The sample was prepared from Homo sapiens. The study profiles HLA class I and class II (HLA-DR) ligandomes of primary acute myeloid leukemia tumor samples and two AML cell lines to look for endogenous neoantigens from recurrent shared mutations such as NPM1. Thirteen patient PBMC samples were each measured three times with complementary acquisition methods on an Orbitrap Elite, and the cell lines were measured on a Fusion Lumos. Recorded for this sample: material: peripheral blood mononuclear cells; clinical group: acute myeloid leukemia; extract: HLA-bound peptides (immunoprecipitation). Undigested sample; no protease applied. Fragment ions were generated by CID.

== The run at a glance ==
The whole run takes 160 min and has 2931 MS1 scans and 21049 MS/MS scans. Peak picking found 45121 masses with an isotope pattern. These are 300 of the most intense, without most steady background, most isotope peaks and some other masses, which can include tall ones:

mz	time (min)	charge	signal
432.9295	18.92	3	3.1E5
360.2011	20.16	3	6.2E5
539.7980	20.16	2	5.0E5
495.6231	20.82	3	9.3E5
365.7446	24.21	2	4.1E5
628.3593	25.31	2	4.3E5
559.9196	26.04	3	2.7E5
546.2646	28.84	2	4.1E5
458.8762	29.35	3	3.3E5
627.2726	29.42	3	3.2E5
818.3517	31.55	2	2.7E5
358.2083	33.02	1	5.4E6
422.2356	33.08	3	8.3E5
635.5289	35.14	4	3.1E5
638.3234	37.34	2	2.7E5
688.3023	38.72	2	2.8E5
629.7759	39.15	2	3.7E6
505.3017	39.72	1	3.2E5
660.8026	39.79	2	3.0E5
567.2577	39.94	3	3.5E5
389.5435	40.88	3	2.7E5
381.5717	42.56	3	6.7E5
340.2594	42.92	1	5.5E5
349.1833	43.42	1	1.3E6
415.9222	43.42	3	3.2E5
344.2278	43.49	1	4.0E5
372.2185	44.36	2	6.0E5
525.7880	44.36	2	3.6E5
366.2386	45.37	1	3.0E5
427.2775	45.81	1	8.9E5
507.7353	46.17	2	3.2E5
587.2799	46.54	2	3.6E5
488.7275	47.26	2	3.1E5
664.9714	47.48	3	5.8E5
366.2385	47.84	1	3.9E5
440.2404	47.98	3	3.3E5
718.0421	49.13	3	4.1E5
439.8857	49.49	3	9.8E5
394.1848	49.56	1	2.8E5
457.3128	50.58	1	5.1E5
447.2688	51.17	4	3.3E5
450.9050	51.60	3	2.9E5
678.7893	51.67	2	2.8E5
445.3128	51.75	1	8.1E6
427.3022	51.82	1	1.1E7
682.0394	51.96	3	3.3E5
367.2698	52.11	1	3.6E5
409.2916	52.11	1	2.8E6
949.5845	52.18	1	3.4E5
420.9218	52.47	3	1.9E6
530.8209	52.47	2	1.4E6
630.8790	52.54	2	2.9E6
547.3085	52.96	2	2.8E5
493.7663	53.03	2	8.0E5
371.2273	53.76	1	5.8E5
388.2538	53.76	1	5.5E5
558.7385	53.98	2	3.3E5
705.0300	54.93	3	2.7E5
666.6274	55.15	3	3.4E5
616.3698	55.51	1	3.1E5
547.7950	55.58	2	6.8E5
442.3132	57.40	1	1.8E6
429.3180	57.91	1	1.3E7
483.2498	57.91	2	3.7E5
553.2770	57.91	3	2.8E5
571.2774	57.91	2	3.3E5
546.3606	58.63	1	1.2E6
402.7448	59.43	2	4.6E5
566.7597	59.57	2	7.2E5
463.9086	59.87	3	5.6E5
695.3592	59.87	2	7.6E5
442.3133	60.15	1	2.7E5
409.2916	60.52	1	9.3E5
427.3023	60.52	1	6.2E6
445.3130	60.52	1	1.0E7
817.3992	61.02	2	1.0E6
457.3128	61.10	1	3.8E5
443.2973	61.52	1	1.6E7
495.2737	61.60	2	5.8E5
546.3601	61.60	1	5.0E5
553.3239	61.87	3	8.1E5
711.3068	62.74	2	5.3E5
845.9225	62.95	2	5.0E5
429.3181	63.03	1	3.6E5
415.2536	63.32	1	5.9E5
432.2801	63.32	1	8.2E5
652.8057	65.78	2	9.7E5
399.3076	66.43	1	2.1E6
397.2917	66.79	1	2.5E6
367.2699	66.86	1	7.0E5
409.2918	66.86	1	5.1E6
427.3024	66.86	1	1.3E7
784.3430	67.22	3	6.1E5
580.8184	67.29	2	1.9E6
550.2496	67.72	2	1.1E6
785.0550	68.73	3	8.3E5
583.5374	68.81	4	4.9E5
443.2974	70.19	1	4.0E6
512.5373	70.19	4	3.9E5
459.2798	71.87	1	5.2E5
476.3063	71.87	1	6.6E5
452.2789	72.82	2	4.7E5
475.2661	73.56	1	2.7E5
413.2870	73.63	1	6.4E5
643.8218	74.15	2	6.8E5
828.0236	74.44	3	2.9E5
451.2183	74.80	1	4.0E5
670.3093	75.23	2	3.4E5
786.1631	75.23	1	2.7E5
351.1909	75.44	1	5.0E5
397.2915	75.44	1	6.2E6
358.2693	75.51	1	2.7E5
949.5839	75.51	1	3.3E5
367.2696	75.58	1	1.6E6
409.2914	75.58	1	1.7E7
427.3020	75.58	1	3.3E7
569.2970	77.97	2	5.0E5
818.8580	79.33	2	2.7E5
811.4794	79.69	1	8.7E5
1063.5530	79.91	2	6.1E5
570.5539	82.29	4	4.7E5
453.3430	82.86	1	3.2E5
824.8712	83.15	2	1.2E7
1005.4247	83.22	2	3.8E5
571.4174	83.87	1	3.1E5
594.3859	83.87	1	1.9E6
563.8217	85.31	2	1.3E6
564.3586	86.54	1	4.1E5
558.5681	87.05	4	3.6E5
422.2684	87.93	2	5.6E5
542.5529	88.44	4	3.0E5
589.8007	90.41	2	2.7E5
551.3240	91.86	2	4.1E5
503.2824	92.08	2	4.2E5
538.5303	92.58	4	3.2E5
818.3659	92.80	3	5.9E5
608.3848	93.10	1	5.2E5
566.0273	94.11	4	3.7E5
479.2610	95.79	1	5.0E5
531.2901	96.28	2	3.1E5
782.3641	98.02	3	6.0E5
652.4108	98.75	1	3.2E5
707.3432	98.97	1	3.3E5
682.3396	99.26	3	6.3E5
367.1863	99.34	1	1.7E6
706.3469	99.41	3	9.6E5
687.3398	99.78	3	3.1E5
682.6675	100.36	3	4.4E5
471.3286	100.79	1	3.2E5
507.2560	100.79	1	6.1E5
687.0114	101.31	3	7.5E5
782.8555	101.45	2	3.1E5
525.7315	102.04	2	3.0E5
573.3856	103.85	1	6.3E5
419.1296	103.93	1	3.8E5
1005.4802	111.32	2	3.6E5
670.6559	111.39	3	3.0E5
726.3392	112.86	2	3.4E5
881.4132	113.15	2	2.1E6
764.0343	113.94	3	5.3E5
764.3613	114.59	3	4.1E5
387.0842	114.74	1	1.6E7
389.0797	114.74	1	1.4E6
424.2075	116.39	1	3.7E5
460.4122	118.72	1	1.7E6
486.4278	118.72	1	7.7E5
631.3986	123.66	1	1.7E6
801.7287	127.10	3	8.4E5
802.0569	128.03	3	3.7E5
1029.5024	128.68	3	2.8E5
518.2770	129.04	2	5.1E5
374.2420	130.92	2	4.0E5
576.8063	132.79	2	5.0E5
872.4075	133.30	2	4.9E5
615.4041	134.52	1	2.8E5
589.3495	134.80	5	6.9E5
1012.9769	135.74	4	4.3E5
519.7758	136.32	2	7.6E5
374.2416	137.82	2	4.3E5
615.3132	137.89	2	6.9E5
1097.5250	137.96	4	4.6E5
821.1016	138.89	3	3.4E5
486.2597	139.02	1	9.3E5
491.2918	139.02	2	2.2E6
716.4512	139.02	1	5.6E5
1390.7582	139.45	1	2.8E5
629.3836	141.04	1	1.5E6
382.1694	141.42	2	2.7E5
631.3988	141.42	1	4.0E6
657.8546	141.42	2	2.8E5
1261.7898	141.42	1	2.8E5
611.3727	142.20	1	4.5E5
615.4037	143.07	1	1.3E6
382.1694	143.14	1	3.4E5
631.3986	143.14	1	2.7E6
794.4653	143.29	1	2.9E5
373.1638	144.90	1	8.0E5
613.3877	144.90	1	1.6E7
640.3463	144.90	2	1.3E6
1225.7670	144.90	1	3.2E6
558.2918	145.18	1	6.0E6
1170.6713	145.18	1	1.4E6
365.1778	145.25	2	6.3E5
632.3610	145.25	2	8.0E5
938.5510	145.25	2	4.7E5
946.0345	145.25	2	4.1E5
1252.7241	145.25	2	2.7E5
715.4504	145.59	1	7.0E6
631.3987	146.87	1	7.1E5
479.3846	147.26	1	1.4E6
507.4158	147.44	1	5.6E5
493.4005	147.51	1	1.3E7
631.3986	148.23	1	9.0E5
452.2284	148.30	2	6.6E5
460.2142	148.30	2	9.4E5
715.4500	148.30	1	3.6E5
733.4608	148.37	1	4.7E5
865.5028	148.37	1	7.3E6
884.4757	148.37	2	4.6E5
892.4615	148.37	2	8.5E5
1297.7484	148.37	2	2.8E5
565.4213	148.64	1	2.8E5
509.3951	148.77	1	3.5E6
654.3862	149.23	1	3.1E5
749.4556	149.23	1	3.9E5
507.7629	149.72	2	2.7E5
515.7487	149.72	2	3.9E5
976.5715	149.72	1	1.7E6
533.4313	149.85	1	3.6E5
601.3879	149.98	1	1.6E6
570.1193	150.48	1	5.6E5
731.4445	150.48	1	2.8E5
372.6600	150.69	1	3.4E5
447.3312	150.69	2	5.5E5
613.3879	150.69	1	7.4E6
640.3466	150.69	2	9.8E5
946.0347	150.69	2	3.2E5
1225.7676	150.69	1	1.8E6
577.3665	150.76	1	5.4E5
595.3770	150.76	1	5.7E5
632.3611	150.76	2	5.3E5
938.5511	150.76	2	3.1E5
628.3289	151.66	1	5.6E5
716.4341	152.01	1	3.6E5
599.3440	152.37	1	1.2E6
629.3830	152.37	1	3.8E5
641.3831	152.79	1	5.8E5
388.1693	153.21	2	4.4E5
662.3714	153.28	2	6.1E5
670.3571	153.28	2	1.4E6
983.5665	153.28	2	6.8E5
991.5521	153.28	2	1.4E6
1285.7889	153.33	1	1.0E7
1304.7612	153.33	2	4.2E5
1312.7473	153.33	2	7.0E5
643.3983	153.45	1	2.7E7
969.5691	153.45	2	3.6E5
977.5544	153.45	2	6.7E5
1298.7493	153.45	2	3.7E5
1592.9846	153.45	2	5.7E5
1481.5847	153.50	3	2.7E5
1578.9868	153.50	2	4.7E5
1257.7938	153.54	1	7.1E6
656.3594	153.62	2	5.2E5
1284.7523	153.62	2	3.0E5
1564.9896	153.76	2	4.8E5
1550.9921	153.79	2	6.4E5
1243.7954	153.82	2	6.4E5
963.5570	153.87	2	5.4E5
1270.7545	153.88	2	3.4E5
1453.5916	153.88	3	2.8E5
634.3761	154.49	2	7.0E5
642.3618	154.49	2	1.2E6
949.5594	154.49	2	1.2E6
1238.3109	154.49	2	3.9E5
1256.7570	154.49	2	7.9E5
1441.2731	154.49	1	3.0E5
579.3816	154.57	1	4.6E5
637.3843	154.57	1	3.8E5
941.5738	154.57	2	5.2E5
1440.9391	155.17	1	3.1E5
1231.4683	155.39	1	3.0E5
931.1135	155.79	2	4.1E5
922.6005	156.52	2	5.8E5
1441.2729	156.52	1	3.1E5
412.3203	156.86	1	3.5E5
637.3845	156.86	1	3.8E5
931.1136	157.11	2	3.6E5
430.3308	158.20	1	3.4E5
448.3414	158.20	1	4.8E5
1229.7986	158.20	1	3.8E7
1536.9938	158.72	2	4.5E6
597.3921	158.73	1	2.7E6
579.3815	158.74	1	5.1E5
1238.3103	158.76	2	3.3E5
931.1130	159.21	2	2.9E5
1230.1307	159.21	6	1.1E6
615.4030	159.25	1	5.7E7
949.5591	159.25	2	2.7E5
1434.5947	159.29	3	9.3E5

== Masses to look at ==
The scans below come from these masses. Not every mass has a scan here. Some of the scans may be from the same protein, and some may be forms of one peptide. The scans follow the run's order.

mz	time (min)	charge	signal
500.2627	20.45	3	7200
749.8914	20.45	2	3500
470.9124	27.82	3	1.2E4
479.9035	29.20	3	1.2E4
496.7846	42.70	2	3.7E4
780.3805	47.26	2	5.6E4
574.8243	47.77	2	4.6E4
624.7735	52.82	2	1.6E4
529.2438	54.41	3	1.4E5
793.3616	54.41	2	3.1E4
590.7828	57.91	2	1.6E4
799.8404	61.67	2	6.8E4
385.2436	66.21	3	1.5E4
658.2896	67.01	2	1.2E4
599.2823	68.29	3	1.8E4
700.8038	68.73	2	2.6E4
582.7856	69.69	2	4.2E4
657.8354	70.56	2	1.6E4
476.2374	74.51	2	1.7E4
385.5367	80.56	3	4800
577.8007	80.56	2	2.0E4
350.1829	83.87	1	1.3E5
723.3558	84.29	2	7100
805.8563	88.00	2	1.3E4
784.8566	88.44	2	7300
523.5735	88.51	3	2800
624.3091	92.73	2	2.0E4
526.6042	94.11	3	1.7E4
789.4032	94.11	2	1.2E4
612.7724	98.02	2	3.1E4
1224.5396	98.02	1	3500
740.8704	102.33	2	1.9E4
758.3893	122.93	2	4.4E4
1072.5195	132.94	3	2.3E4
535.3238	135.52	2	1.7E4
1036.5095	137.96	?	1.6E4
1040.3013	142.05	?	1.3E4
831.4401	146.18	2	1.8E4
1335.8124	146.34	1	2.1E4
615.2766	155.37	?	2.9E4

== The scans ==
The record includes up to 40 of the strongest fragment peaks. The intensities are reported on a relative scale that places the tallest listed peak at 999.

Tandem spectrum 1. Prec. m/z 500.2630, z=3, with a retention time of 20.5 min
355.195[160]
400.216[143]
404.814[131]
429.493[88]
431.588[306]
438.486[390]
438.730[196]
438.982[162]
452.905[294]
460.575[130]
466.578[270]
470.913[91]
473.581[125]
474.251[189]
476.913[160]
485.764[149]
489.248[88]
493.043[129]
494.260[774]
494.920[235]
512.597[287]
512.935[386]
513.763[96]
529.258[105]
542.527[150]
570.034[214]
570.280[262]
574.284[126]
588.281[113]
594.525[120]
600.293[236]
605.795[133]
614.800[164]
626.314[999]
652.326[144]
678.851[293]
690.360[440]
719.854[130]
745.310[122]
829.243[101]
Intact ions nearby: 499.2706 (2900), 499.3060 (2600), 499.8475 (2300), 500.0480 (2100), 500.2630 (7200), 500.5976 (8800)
Interpreted peaks: y4+ = 474.251, y9++ = 485.764, y11++ = 614.800, y12++ = 678.851, y12+++ = 452.905, b4+ = 400.216, b5+ = 529.258, b6+ = 600.293, b12++ = 626.314, b13++ = 690.360, y11-H2O++ = 605.795, prec-H2O+++ = 494.260, internal PEK = 355.195, internal PKAEPE = 652.326
Call: AAKEEAPKAEPEKT - 0.99

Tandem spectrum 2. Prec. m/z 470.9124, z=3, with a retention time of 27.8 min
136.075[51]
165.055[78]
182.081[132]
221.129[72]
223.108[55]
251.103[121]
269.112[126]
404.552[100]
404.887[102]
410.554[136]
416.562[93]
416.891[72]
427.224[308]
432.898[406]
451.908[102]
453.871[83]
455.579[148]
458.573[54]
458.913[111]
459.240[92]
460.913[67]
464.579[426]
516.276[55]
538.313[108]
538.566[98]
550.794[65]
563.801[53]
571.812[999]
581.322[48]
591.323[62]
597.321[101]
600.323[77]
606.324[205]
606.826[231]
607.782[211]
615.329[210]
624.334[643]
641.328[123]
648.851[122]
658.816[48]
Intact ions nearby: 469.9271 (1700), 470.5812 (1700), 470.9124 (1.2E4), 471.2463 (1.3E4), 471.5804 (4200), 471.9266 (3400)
Interpreted peaks: nothing assigned
Call: not identified

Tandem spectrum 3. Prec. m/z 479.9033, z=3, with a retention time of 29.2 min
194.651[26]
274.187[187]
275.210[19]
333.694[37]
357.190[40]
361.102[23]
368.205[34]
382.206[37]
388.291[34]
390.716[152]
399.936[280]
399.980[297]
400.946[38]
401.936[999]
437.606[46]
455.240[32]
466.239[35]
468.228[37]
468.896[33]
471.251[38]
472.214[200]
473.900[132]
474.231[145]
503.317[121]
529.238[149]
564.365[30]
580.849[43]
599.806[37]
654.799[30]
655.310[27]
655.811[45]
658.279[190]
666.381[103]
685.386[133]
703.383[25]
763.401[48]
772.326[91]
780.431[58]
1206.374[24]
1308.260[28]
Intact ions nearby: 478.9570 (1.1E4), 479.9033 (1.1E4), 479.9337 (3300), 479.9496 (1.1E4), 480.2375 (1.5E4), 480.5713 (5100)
Interpreted peaks: y2+ = 275.210, y3+ = 388.291, y3++ = 194.651, y4+ = 503.317, y5+ = 666.381, y5++ = 333.694, y6+ = 780.431, y6++ = 390.716, y7++ = 455.240, b3+ = 357.190, b4+ = 472.214, b5+ = 529.238, b6+ = 658.279, b7+ = 772.326, y6-NH3+ = 763.401, y6-NH3++ = 382.206, prec-H2O+++ = 473.900, prec-NH3+++ = 474.231
Call: RAEDGENYDIKK - 0.99

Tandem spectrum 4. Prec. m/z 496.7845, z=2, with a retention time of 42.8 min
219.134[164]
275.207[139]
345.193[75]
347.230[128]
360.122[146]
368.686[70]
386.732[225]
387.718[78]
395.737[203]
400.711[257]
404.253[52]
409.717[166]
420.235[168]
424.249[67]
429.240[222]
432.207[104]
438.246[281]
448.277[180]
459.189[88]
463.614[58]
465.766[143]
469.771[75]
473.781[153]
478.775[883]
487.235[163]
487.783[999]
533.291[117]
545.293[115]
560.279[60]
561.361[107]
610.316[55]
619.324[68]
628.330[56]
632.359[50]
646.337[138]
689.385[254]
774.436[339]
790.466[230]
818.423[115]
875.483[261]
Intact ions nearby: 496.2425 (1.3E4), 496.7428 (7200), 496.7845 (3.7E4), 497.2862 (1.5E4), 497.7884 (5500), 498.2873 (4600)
Interpreted peaks: y2+ = 219.134, y3+ = 347.230, y4+ = 448.277, y5+ = 561.361, y7+ = 790.466, y7++ = 395.737, b4+ = 432.207, b5+ = 545.293, b6+ = 646.337, b7+ = 774.436, b7++ = 387.718, b8+ = 875.483, b8++ = 438.246, y7-H2O++ = 386.732, b6-H2O+ = 628.330, b8-H2O++ = 429.240, prec-H2O++ = 487.783
Call: TTTQITKTV - 0.99

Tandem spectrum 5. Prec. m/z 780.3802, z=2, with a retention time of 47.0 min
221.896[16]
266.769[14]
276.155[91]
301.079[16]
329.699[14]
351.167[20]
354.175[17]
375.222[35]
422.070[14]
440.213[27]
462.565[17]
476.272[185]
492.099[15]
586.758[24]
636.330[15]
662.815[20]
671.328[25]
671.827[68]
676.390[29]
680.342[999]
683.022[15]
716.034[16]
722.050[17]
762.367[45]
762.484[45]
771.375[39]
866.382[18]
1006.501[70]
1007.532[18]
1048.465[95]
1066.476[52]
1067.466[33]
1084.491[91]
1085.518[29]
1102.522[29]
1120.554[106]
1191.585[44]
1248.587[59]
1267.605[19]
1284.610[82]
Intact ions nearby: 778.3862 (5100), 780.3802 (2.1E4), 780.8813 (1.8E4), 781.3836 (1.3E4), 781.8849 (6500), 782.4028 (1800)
Interpreted peaks: y2+ = 276.155, y3+ = 375.222, y4+ = 476.272, y6+ = 676.390, y9+ = 1006.501, y10+ = 1120.554, y11+ = 1191.585, y13++ = 680.342, b5+ = 440.213, b11+ = 1084.491, b13+ = 1284.610, y10-H2O+ = 1102.522, y13-H2O++ = 671.328, y13-NH3++ = 671.827, b4-H2O+ = 351.167, b11-H2O+ = 1066.476, b11-NH3+ = 1067.466, prec-H2O++ = 771.375, internal PAAN = 354.175
Call: EAPAANSDQTVTVKE - 0.99

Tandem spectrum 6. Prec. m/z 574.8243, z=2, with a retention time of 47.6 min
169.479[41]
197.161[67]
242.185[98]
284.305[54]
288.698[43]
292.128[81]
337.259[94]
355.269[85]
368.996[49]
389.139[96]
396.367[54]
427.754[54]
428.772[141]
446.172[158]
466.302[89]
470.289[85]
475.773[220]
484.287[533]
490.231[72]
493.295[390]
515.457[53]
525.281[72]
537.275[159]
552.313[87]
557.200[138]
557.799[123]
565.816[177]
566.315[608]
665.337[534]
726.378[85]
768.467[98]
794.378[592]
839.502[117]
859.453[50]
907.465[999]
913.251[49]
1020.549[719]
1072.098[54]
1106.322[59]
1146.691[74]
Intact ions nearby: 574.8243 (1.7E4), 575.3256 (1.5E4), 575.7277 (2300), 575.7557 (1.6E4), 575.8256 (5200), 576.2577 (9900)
Interpreted peaks: y4+ = 537.275, y5+ = 665.337, y6+ = 794.378, y7+ = 907.465, y8+ = 1020.549, b2+ = 242.185, b3+ = 355.269, b6+ = 768.467, b7+ = 839.502, b8++ = 484.287, y2-H2O+ = 292.128, b3-H2O+ = 337.259, b4-H2O+ = 466.302, b8-NH3++ = 475.773, prec-H2O++ = 565.816, prec-NH3++ = 566.315
Call: KLLEQRAQY - 0.99

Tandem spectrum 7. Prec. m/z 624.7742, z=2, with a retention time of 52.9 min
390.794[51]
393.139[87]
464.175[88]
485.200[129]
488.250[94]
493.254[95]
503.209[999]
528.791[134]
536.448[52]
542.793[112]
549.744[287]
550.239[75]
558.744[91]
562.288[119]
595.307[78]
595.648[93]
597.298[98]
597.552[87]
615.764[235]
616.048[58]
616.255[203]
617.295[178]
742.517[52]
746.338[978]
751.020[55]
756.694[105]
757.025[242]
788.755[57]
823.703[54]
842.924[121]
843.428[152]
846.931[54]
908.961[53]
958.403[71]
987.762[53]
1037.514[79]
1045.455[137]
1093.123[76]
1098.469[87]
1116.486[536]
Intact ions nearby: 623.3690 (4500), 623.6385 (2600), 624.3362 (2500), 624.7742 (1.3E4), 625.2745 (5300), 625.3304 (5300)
Interpreted peaks: nothing assigned
Call: no reliable match

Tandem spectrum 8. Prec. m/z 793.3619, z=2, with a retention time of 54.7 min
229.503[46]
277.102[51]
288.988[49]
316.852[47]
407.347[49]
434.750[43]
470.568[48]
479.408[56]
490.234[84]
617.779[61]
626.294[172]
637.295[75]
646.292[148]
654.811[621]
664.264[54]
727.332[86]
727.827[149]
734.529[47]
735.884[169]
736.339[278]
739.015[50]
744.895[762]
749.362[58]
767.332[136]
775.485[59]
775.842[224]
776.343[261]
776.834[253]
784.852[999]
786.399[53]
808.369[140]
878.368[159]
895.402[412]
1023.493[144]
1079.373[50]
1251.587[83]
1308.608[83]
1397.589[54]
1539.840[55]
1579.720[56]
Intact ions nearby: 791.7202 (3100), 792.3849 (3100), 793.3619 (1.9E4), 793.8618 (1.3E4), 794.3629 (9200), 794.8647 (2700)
Interpreted peaks: y5+ = 490.234, y6+ = 637.295, y8+ = 808.369, y9+ = 895.402, y10+ = 1023.493, y12+ = 1251.587, y12++ = 626.294, y13+ = 1308.608, y13++ = 654.811, y14++ = 736.339, b14++ = 727.332, y9-NH3+ = 878.368, y12-NH3++ = 617.779, y13-NH3++ = 646.292, y14-NH3++ = 727.827, prec-NH3++ = 784.852
Call: NYGPMKSGNFGGSRN - 0.99

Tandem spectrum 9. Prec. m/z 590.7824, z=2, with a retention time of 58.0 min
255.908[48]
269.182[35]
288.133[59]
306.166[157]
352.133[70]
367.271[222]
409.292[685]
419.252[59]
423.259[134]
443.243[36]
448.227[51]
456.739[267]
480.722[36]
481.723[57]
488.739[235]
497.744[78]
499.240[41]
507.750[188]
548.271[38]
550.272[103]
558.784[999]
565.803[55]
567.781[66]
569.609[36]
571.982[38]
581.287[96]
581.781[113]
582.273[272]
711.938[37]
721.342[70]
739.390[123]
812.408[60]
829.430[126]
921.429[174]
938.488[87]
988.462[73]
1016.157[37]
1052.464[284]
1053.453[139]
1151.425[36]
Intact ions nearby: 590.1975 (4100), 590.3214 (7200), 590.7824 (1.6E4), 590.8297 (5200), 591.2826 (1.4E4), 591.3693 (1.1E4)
Interpreted peaks: y2+ = 352.133, y5+ = 721.342, y7+ = 921.429, y8+ = 1052.464, b7+ = 829.430, b8++ = 488.739, y2-CH4SO+ = 288.133, y8-CH4SO+ = 988.462, b7-NH3+ = 812.408, prec-CH4SO++ = 558.784, prec-H2O++ = 581.781, prec-NH3++ = 582.273
Call: KMAERNVM[+15.9949]W - 0.99

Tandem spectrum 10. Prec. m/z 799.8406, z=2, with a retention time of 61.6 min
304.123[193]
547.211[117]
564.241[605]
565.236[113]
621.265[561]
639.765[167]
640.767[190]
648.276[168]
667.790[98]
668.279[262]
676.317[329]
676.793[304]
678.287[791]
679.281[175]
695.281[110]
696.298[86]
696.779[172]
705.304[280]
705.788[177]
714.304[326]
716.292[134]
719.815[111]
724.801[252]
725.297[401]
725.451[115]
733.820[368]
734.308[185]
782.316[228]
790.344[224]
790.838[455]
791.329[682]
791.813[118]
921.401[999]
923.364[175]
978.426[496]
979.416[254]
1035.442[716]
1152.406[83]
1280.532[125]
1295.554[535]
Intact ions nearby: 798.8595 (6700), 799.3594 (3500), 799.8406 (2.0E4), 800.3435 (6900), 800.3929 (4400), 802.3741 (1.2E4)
Interpreted peaks: y4+ = 304.123, y6+ = 564.241, y7+ = 621.265, y8+ = 678.287, y10+ = 923.364, y14+ = 1280.532, y14++ = 640.767, y15++ = 714.304, b7+ = 676.317, b8+ = 790.344, b9+ = 921.401, b10+ = 978.426, b11+ = 1035.442, b13+ = 1295.554, b13++ = 648.276, b14++ = 676.793, b15++ = 705.304, b16++ = 733.820, y6-NH3+ = 547.211, y15-NH3++ = 705.788, b13-NH3++ = 639.765, b14-H2O++ = 667.790, b14-NH3++ = 668.279, b15-H2O++ = 696.298, b15-NH3++ = 696.779, b16-H2O++ = 724.801, b16-NH3++ = 725.297, prec-H2O++ = 790.838, prec-NH3++ = 791.329
Call: GNFGGSRNMGGPYGGGN - 0.99

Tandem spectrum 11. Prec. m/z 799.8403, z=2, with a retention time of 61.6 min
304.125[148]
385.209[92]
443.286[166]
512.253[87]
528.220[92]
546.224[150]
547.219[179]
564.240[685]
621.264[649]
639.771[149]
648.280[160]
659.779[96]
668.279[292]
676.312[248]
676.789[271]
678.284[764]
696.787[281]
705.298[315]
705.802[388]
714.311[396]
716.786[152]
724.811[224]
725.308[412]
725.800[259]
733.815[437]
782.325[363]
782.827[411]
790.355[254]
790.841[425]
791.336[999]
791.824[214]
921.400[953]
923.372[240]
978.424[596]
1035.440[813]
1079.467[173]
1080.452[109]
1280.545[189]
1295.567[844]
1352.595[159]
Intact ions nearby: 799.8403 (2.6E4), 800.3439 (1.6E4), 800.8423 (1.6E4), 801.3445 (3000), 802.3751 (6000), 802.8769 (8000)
The same precursor as scan 10 and at about the same time. Recurring here: scan 10's b16++, y4+, y6+, y7+, y8+, y10+, y14+ and y15++.
Interpreted peaks: y4+ = 304.125, y6+ = 564.240, y7+ = 621.264, y8+ = 678.284, y10+ = 923.372, y11+ = 1079.467, y14+ = 1280.545, y15++ = 714.311, b7+ = 676.312, b8+ = 790.355, b9+ = 921.400, b10+ = 978.424, b11+ = 1035.440, b13+ = 1295.567, b13++ = 648.280, b14+ = 1352.595, b14++ = 676.789, b15++ = 705.298, b16++ = 733.815, y6-NH3+ = 547.219, y15-NH3++ = 705.802, b13-NH3++ = 639.771, b14-NH3++ = 668.279, b15-NH3++ = 696.787, b16-H2O++ = 724.811, b16-NH3++ = 725.308, prec-H2O++ = 790.841, prec-NH3++ = 791.336
Call: GNFGGSRNMGGPYGGGN - 0.99

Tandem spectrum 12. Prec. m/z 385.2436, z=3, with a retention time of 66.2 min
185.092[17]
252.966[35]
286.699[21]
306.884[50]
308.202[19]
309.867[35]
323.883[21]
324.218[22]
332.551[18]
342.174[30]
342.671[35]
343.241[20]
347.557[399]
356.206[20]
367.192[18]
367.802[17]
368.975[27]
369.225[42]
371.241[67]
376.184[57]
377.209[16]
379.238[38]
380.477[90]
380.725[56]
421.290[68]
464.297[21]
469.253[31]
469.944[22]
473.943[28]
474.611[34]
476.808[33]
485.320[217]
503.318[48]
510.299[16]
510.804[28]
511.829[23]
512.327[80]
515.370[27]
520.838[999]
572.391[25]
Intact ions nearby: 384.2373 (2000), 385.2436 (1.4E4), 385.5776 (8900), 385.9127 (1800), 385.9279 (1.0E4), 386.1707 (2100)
Interpreted peaks: y4+ = 515.370, y5+ = 572.391, y5++ = 286.699, y6++ = 343.241, y7++ = 421.290, y8++ = 485.320, y8+++ = 323.883, y9++ = 520.838, b2+ = 185.092, b4+ = 469.253, y8-NH3++ = 476.808, y9-NH3++ = 512.327, prec-H2O+++ = 379.238, internal AQR = 356.206, y8+++ M+1 = 324.218
Call: [+42.0106]-AAQRLGKRVL - 0.99

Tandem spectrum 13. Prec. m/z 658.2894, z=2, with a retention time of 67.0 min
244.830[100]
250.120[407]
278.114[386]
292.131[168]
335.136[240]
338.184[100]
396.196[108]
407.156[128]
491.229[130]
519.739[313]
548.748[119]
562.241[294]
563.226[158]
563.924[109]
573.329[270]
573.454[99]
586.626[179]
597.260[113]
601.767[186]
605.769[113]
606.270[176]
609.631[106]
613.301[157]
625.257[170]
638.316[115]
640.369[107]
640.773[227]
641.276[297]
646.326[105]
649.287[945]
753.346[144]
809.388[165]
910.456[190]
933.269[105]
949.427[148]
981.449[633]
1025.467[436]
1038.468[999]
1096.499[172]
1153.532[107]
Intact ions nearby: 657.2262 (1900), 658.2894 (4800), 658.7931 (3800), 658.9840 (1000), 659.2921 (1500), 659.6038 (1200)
Compared with scan 8, the neutral mass is about 270.14 Da lighter. Shifted by that mass, divided by the ion's charge: that scan's y9+ to 625.257 (y7+ here), y10+ to 753.346 (y8+ here), y12+ to 981.449 (y10+ here), y12++ to 491.229 (y10++ here), y13+ to 1038.468 (y11+ here).
Interpreted peaks: y7+ = 625.257, y8+ = 753.346, y10+ = 981.449, y10++ = 491.229, y11+ = 1038.468, y11++ = 519.739, b2+ = 278.114, b3+ = 335.136, b5+ = 563.226, b9+ = 949.427, b10+ = 1096.499, b10++ = 548.748, b12++ = 605.769, b12-NH3++ = 597.260, a2+ = 250.120, prec-H2O++ = 649.287
Call: NYGPMKSGNFGGS - 0.99

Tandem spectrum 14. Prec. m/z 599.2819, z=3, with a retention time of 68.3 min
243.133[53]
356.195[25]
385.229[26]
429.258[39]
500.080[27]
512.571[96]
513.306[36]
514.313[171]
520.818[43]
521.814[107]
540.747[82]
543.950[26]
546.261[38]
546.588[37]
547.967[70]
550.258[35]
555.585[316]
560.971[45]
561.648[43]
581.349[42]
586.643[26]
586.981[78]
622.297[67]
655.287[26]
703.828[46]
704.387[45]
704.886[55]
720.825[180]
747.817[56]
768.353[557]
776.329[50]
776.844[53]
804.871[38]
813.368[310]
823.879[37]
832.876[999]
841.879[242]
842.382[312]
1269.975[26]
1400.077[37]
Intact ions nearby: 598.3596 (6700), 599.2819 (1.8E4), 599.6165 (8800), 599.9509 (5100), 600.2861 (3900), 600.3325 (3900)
Interpreted peaks: y14++ = 720.825, y17++ = 813.368, y18++ = 841.879, b5+ = 356.195, b15++ = 622.297, b16++ = 703.828, b17++ = 768.353, b18++ = 832.876, y2-H2O+ = 243.133, y17-NH3++ = 804.871, b18-H2O++ = 823.879, y18++ M+1 = 842.382
Call: LGGGAPGGRHPGGGDYEEL - 0.90

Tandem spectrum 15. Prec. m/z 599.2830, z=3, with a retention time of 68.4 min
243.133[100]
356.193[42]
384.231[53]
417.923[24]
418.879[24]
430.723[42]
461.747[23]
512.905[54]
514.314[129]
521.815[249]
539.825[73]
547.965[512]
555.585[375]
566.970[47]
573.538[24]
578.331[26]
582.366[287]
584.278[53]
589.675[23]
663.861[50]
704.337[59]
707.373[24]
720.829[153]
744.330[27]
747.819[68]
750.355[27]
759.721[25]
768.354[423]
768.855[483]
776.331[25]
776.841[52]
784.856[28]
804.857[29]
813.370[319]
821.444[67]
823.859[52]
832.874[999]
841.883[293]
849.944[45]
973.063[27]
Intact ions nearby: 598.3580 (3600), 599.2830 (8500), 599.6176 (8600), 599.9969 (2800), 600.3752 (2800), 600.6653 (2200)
Same precursor as scan 14 and at about the same time. Recurring here: that scan's b5+, b17++, b18++, y14++, y17++ and y18++.
Interpreted peaks: y14++ = 720.829, y16++ = 784.856, y17++ = 813.370, y18++ = 841.883, b5+ = 356.193, b10++ = 430.723, b17++ = 768.354, b18++ = 832.874, y2-H2O+ = 243.133, y17-NH3++ = 804.857, b17++ M+1 = 768.855
Call: LGGGAPGGRHPGGGDYEEL - 0.90

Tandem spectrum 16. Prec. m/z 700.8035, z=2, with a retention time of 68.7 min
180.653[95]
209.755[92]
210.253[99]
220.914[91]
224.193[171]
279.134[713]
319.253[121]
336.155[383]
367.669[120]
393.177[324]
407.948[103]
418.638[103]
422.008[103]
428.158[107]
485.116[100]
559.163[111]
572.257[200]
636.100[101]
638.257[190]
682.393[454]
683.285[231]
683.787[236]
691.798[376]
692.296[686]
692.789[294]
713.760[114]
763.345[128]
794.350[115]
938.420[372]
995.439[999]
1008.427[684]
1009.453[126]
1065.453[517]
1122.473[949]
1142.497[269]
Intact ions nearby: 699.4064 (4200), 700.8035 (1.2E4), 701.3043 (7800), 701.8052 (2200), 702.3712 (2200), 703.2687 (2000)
Interpreted peaks: y2+ = 279.134, y3+ = 336.155, y4+ = 393.177, y6+ = 638.257, y7+ = 794.350, y9+ = 938.420, y10+ = 995.439, y11+ = 1142.497, b8+ = 763.345, b10+ = 1008.427, b11+ = 1065.453, b12+ = 1122.473, prec-H2O++ = 691.798, prec-NH3++ = 692.296
Call: SGNFGGSRNMGGPY - 0.99

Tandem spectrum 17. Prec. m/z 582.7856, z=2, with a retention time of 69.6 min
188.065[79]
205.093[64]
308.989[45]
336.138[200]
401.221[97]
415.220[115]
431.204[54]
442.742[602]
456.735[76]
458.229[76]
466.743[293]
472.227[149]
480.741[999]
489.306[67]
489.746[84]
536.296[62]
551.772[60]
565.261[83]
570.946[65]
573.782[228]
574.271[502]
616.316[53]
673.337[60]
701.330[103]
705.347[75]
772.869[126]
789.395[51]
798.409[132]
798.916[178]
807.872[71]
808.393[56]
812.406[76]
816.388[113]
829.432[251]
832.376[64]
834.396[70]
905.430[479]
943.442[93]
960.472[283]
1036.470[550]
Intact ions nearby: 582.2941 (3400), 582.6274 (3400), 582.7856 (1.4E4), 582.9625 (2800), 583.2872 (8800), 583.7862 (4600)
Compared with scan 9, the neutral mass is about 15.99 Da lighter. The peaks in common include scan 9's b7+. Shifted by that mass, divided by the ion's charge: that scan's b8++ to 480.741, y2+ to 336.138, y5+ to 705.347, y7+ to 905.430, y8+ to 1036.470.
Interpreted peaks: y1+ = 205.093, y2+ = 336.138, y5+ = 705.347, y6+ = 834.396, y7+ = 905.430, y8+ = 1036.470, b5+ = 616.316, b7+ = 829.432, b7++ = 415.220, b8+ = 960.472, b8++ = 480.741, y6-H2O+ = 816.388, b7-NH3+ = 812.406, b8-NH3+ = 943.442, b8-NH3++ = 472.227, prec-H2O++ = 573.782, prec-NH3++ = 574.271
Call: KMAERNVMW - 0.99

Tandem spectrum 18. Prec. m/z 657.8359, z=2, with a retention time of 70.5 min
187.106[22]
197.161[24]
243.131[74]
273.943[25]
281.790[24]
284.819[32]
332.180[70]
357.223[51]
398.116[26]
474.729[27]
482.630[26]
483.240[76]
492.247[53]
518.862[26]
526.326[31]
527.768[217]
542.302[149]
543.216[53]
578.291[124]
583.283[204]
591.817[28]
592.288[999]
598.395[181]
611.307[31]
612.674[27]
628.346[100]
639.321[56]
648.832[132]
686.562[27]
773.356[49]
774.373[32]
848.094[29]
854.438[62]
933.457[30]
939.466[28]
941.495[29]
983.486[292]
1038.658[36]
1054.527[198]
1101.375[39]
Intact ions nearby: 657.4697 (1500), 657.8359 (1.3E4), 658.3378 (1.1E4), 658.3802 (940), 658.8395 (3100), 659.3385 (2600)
Interpreted peaks: y3+ = 332.180, y7+ = 773.356, b3+ = 357.223, b5+ = 542.302, b8+ = 854.438, b9+ = 983.486, b9++ = 492.247, b10+ = 1054.527, b10++ = 527.768, b11++ = 592.288, y2-H2O+ = 243.131, b6-NH3+ = 639.321, b9-H2O++ = 483.240, b11-H2O++ = 583.283, prec-H2O++ = 648.832
Call: RSLGQNPTEAEL - 0.95

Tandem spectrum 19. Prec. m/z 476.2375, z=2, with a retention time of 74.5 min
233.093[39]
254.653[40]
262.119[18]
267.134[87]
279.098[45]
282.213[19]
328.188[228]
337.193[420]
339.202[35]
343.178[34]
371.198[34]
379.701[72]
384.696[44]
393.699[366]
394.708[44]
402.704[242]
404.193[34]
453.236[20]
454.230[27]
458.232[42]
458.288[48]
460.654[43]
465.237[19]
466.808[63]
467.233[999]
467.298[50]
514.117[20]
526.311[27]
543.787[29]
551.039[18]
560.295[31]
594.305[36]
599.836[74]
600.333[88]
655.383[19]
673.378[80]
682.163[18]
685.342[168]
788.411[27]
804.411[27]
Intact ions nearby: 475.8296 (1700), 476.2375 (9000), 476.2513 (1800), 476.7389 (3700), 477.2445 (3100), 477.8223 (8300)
Interpreted peaks: nothing assigned
Call: no peptide assigned

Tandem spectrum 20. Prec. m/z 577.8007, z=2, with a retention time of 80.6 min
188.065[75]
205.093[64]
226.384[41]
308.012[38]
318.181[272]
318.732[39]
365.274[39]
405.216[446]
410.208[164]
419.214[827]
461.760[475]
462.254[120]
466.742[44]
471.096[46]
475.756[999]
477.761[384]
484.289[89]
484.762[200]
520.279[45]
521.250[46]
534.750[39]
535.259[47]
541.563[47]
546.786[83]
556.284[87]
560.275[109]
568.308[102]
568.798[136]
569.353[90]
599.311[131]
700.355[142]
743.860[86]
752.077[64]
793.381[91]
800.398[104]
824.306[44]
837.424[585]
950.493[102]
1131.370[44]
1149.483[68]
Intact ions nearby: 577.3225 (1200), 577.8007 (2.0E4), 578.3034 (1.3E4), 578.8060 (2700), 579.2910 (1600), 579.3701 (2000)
Interpreted peaks: y1+ = 205.093, y2+ = 318.181, y4+ = 556.284, y7++ = 477.761, b5+ = 599.311, b6+ = 700.355, b7+ = 837.424, b7++ = 419.214, b8+ = 950.493, b8++ = 475.756, b7-H2O++ = 410.208, b8-H2O++ = 466.742, prec-H2O++ = 568.798
Call: AEIRETHLW - 0.90

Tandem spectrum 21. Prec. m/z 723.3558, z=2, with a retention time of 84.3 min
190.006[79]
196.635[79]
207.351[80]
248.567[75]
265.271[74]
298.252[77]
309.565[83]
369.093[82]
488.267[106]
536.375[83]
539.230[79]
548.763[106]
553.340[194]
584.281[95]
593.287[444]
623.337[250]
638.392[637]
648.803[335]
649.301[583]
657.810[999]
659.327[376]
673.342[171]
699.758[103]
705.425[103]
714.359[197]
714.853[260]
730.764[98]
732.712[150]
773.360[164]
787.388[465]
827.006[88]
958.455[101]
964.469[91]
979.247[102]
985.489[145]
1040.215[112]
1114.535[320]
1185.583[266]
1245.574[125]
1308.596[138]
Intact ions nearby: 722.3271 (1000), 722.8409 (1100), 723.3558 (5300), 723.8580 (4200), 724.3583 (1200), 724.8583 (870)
Against scan 18, this peptide measures about 131.04 Da heavier. Recurring here: that scan's y7+. Shifted by that mass: scan 18's b3+ to 488.267 (b4+ here), b5+ to 673.342 (b6+ here), b8+ to 985.489 (b9+ here), b9+ to 1114.535 (b10+ here), b10+ to 1185.583 (b11+ here).
Interpreted peaks: y6+ = 659.327, y7+ = 773.360, y9+ = 958.455, b4+ = 488.267, b6+ = 673.342, b7+ = 787.388, b9+ = 985.489, b10+ = 1114.535, b11+ = 1185.583, b11++ = 593.287, b12++ = 657.810, b10-H2O++ = 548.763, b11-H2O++ = 584.281, b12-H2O++ = 648.803, b12-NH3++ = 649.301, prec-H2O++ = 714.359, prec-NH3++ = 714.853
Call: MRSLGQNPTEAEL - 0.99

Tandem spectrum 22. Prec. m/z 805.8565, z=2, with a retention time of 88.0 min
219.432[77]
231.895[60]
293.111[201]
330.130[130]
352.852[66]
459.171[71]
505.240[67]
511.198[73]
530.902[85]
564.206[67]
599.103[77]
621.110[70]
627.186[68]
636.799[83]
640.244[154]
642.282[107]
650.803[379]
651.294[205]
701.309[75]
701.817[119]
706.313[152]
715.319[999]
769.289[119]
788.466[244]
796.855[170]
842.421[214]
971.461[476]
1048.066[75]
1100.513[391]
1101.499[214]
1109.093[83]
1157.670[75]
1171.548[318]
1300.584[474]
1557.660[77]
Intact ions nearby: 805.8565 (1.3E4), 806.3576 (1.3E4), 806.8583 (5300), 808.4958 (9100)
Interpreted peaks: y4+ = 511.198, y5+ = 640.244, y6+ = 769.289, b7+ = 842.421, b8+ = 971.461, b9+ = 1100.513, b10+ = 1171.548, b11+ = 1300.584, b11++ = 650.803, b12++ = 715.319, y2-H2O+ = 293.111, b11-NH3++ = 642.282, b12-H2O++ = 706.313, prec-H2O++ = 796.855, internal EEA = 330.130, internal EEAE = 459.171
Call: LENEKDLEEAEEY - 0.99

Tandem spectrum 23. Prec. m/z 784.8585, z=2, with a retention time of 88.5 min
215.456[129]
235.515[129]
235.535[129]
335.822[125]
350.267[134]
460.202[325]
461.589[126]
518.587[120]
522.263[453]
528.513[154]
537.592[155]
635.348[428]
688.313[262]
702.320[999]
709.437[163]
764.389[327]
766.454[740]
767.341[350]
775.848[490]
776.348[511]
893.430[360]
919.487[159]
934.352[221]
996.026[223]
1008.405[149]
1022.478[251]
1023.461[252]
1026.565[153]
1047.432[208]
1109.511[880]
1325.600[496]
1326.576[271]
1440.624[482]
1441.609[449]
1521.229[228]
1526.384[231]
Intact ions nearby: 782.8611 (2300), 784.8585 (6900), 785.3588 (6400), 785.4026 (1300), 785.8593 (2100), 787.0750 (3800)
Interpreted peaks: y4+ = 522.263, y5+ = 635.348, y6+ = 764.389, y7+ = 893.430, y8+ = 1022.478, y9+ = 1109.511, y11+ = 1325.600, y12+ = 1440.624, b4+ = 460.202, b8+ = 934.352, b9+ = 1047.432, b12++ = 702.320, prec-H2O++ = 775.848, prec-NH3++ = 776.348
Call: KDTDSEEEIREAF - 0.99

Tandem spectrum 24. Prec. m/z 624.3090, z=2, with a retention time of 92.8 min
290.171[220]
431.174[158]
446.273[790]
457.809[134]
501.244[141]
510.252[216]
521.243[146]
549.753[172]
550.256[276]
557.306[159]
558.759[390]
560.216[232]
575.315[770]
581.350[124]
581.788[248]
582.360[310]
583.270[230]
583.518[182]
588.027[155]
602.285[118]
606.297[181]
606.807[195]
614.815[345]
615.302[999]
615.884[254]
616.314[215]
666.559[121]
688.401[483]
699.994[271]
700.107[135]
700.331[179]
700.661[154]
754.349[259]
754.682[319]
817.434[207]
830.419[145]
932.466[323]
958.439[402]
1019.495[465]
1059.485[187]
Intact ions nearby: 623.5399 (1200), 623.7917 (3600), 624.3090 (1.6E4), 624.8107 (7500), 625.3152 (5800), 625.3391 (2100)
Interpreted peaks: y3+ = 290.171, y4+ = 446.273, y5+ = 575.315, y6+ = 688.401, y7+ = 817.434, y8+ = 932.466, y9+ = 1019.495, y9++ = 510.252, b4+ = 431.174, b5+ = 560.216, b8+ = 958.439, b9+ = 1059.485, b10++ = 558.759, y5-H2O+ = 557.306, y9-H2O++ = 501.244, b9-H2O++ = 521.243, b10-H2O++ = 549.753, b10-NH3++ = 550.256, prec-H2O++ = 615.302
Call: LDSDELERTGI - 0.99

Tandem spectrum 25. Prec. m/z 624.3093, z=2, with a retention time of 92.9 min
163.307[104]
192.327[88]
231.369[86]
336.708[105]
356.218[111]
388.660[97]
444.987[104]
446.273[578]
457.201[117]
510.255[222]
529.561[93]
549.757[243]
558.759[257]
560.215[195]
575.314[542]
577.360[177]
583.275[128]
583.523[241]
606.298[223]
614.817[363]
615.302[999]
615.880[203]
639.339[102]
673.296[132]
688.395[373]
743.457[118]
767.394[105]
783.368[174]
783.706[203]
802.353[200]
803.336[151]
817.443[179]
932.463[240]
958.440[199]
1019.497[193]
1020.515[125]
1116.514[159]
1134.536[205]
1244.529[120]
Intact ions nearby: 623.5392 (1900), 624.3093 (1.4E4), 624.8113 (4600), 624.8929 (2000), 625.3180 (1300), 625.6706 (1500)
The same precursor as scan 24 and at about the same time. Recurring here: that scan's b10++, y4+, y5+, y6+, y7+, y8+, y9+ and y9++.
Interpreted peaks: y4+ = 446.273, y5+ = 575.314, y6+ = 688.395, y7+ = 817.443, y8+ = 932.463, y9+ = 1019.497, y9++ = 510.255, y10+ = 1134.536, b5+ = 560.215, b6+ = 673.296, b7+ = 802.353, b8+ = 958.440, b10+ = 1116.514, b10++ = 558.759, b10-H2O++ = 549.757, prec-H2O++ = 615.302
Call: LDSDELERTGI - 0.99

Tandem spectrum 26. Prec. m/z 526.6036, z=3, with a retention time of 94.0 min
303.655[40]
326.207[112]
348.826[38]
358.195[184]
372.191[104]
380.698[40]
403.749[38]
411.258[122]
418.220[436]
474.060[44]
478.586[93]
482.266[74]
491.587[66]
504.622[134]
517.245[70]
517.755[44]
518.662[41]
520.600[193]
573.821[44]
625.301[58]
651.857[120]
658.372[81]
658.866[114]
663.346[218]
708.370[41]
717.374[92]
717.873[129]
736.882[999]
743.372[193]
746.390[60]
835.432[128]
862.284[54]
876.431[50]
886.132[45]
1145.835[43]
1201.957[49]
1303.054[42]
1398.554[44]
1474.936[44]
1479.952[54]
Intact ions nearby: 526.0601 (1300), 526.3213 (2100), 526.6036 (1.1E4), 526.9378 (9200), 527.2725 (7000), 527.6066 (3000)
Interpreted peaks: y5+ = 625.301, y7+ = 835.432, y7++ = 418.220, y11++ = 651.857, y12++ = 717.374, y12+++ = 478.586, b7+ = 743.372, b7++ = 372.191, b12++ = 663.346, b13++ = 736.882, y12-H2O++ = 708.370, prec-H2O+++ = 520.600, y12++ M+1 = 717.873
Call: SGMEKPLPLRTDFS - 0.90

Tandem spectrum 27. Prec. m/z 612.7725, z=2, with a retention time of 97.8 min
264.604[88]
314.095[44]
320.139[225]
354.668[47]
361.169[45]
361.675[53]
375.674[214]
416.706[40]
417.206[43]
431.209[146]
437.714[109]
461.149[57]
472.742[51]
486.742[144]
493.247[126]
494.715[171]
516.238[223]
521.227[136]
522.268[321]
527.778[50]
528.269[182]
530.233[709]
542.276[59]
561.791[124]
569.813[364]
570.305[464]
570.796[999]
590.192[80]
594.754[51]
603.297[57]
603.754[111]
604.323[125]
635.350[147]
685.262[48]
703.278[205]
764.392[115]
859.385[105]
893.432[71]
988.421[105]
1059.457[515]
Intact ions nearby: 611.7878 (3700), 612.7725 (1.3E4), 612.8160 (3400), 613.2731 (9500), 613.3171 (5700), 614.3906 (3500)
Relative to scan 23, this peptide measures about 344.17 Da lighter. Recurring here: scan 23's y4+, y5+, y6+ and y7+. Shifted by that mass, divided by the ion's charge: scan 23's b8+ to 590.192 (b5+ here), b12++ to 530.233 (b9++ here).
Interpreted peaks: y4+ = 522.268, y5+ = 635.350, y6+ = 764.392, y7+ = 893.432, b4+ = 461.149, b5+ = 590.192, b6+ = 703.278, b7+ = 859.385, b8+ = 988.421, b8++ = 494.715, b9+ = 1059.457, b9++ = 530.233, b3-H2O+ = 314.095, b6-H2O+ = 685.262, b9-H2O++ = 521.227
Call: DSEEEIREAF - 0.99

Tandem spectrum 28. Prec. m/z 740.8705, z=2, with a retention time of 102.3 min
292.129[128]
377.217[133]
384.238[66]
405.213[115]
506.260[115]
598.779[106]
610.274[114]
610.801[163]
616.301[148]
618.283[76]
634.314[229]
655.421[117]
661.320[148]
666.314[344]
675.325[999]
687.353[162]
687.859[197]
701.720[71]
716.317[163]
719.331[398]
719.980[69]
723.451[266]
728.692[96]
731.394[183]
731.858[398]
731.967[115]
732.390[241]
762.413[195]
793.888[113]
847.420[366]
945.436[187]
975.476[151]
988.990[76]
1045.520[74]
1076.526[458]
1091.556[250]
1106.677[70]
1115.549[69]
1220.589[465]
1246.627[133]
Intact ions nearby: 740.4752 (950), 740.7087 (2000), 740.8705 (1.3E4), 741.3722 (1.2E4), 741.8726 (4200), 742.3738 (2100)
Interpreted peaks: y6+ = 719.331, y7+ = 847.420, y8+ = 975.476, y9+ = 1076.526, y11+ = 1246.627, b3+ = 292.129, b4+ = 405.213, b5+ = 506.260, b6+ = 634.314, b7+ = 762.413, b10+ = 1091.556, b11+ = 1220.589, b11++ = 610.801, b12++ = 675.325, b6-H2O+ = 616.301, b12-H2O++ = 666.314, a4+ = 377.217, prec-H2O++ = 731.858
Call: AYGLTQKPTMEEI - 0.99

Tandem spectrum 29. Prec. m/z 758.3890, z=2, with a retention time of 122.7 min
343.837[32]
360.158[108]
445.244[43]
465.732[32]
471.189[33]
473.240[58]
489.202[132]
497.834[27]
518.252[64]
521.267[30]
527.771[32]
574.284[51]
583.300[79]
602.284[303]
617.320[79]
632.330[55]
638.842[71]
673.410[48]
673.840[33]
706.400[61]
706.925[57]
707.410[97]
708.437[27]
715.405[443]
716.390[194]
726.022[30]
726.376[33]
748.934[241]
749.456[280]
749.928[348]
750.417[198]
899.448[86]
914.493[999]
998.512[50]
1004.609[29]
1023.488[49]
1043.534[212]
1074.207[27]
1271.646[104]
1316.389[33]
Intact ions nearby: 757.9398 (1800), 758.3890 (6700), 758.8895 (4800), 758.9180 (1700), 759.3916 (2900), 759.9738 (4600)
Interpreted peaks: y4+ = 518.252, y5+ = 617.320, y6+ = 716.390, y8+ = 914.493, y9+ = 1043.534, y11+ = 1271.646, b3+ = 360.158, b4+ = 473.240, b5+ = 602.284, b8+ = 899.448, b9+ = 998.512, a4+ = 445.244, a5+ = 574.284
Call: MIDLEPTVVDEVR - 0.99

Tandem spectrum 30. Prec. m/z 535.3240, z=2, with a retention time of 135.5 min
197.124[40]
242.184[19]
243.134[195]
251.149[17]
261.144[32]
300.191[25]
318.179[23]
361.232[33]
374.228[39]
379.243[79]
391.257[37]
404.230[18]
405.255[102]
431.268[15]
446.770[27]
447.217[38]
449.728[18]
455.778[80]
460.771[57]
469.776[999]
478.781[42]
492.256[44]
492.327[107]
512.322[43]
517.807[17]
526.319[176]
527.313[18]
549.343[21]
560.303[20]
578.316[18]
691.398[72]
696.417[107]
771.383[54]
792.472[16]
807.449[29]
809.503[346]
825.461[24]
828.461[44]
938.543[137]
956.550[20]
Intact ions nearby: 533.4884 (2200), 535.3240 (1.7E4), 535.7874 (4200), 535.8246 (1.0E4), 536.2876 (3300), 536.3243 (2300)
Interpreted peaks: y2+ = 261.144, y3+ = 374.228, y5+ = 578.316, y6+ = 691.398, y7+ = 828.461, b2+ = 242.184, b3+ = 379.243, b4+ = 492.327, b5+ = 549.343, b6+ = 696.417, b7+ = 809.503, b7++ = 405.255, b8+ = 938.543, b8++ = 469.776, y2-H2O+ = 243.134, y5-H2O+ = 560.303, b3-H2O+ = 361.232, b7-NH3+ = 792.472, b8-H2O++ = 460.771, prec-H2O++ = 526.319, internal LH = 251.149, internal LGF = 318.179
Call: KLHLGFIEI - 0.98

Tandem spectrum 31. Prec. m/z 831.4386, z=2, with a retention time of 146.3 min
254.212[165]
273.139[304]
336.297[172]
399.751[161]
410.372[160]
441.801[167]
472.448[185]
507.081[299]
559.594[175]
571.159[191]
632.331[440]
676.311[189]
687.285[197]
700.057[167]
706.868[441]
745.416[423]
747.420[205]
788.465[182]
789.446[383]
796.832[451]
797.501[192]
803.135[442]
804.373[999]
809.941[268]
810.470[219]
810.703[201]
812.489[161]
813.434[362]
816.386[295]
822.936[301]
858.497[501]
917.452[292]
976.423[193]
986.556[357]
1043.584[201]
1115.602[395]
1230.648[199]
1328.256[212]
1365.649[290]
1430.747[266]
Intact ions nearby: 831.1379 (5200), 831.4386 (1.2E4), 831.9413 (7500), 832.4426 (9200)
Interpreted peaks: y6+ = 676.311, y7+ = 804.373, y8+ = 917.452, b5+ = 632.331, b6+ = 745.416, b7+ = 858.497, b8+ = 986.556, b9+ = 1115.602, b10+ = 1230.648, b12+ = 1430.747, prec-NH3++ = 822.936
Call: IYLNQLLQEDSLNV - 0.99

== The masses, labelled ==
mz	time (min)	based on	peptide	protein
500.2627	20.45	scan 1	AAKEEAPKAEPEKT	BASP1
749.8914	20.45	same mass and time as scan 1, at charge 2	AAKEEAPKAEPEKT	BASP1
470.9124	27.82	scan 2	unassigned	-
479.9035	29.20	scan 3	RAEDGENYDIKK	TBCA
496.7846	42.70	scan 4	TTTQITKTV	EPB41
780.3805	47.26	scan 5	EAPAANSDQTVTVKE	BASP1
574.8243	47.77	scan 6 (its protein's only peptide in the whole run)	KLLEQRAQY	CTR9 (rests on one peptide)
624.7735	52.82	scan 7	unassigned	-
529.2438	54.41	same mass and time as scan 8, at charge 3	NYGPMKSGNFGGSRN	HNRNPA2B1
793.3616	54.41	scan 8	NYGPMKSGNFGGSRN	HNRNPA2B1
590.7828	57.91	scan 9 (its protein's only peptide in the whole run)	KMAERNVM[+15.9949]W	XPNPEP1 (rests on one peptide)
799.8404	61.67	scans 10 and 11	GNFGGSRNMGGPYGGGN	HNRNPA2B1
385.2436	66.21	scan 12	[+42.0106]-AAQRLGKRVL	PPP1R14A
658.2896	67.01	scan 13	NYGPMKSGNFGGS	HNRNPA2B1
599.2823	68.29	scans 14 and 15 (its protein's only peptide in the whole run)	LGGGAPGGRHPGGGDYEEL	RABL6 (rests on one peptide)
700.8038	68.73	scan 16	SGNFGGSRNMGGPY	HNRNPA2B1
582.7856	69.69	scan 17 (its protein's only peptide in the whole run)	KMAERNVMW	XPNPEP1 (rests on one peptide)
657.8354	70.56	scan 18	RSLGQNPTEAEL	CALM1 (or a close relative)
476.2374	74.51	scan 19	unassigned	-
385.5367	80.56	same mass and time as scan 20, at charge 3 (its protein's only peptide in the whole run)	AEIRETHLW	DNM1L (rests on one peptide)
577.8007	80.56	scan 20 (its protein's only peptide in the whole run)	AEIRETHLW	DNM1L (rests on one peptide)
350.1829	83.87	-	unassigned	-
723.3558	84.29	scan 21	MRSLGQNPTEAEL	CALM1 (or a close relative)
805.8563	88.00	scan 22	LENEKDLEEAEEY	TBCA
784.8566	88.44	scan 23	KDTDSEEEIREAF	CALM1
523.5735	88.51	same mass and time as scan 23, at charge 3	KDTDSEEEIREAF	CALM1
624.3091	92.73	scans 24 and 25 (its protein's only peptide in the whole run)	LDSDELERTGI	RBM39 (rests on one peptide)
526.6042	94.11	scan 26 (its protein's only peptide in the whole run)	SGMEKPLPLRTDFS	STING1 (rests on one peptide)
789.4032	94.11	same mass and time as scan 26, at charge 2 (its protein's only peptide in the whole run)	SGMEKPLPLRTDFS	STING1 (rests on one peptide)
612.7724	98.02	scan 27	DSEEEIREAF	CALM1
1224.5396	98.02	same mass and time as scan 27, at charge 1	DSEEEIREAF	CALM1
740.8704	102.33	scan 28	AYGLTQKPTMEEI	TAP1
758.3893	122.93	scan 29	MIDLEPTVVDEVR	TUBA8
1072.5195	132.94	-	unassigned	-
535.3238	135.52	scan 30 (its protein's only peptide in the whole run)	KLHLGFIEI	LUC7L2 (rests on one peptide)
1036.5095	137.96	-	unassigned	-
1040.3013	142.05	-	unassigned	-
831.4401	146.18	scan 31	IYLNQLLQEDSLNV	PSME2
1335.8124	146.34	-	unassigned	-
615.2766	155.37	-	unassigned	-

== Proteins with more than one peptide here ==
- Scans 1 and 5: 2 peptides of Brain acid soluble protein 1 (BASP1, P80723). These scans cover residues 77-90 and 213-227 of its 227 residues.
- Scans 3 and 22: 2 peptides of Tubulin-specific chaperone A (TBCA, O75347). These scans cover residues 41-52 and 82-94 of its 108 residues.
- Scans 8, 10, 11, 13 and 16: 4 peptides of Heterogeneous nuclear ribonucleoproteins A2/B1 (HNRNPA2B1, P22626). These scans cover residues 312-335 of its 353 residues.
- Scans 18, 21, 23 and 27: 4 peptides of Calmodulin-1 (CALM1, P0DP23). These scans cover residues 37-49 and 78-90 of its 149 residues. 2 of the peptides could also come from a close relative.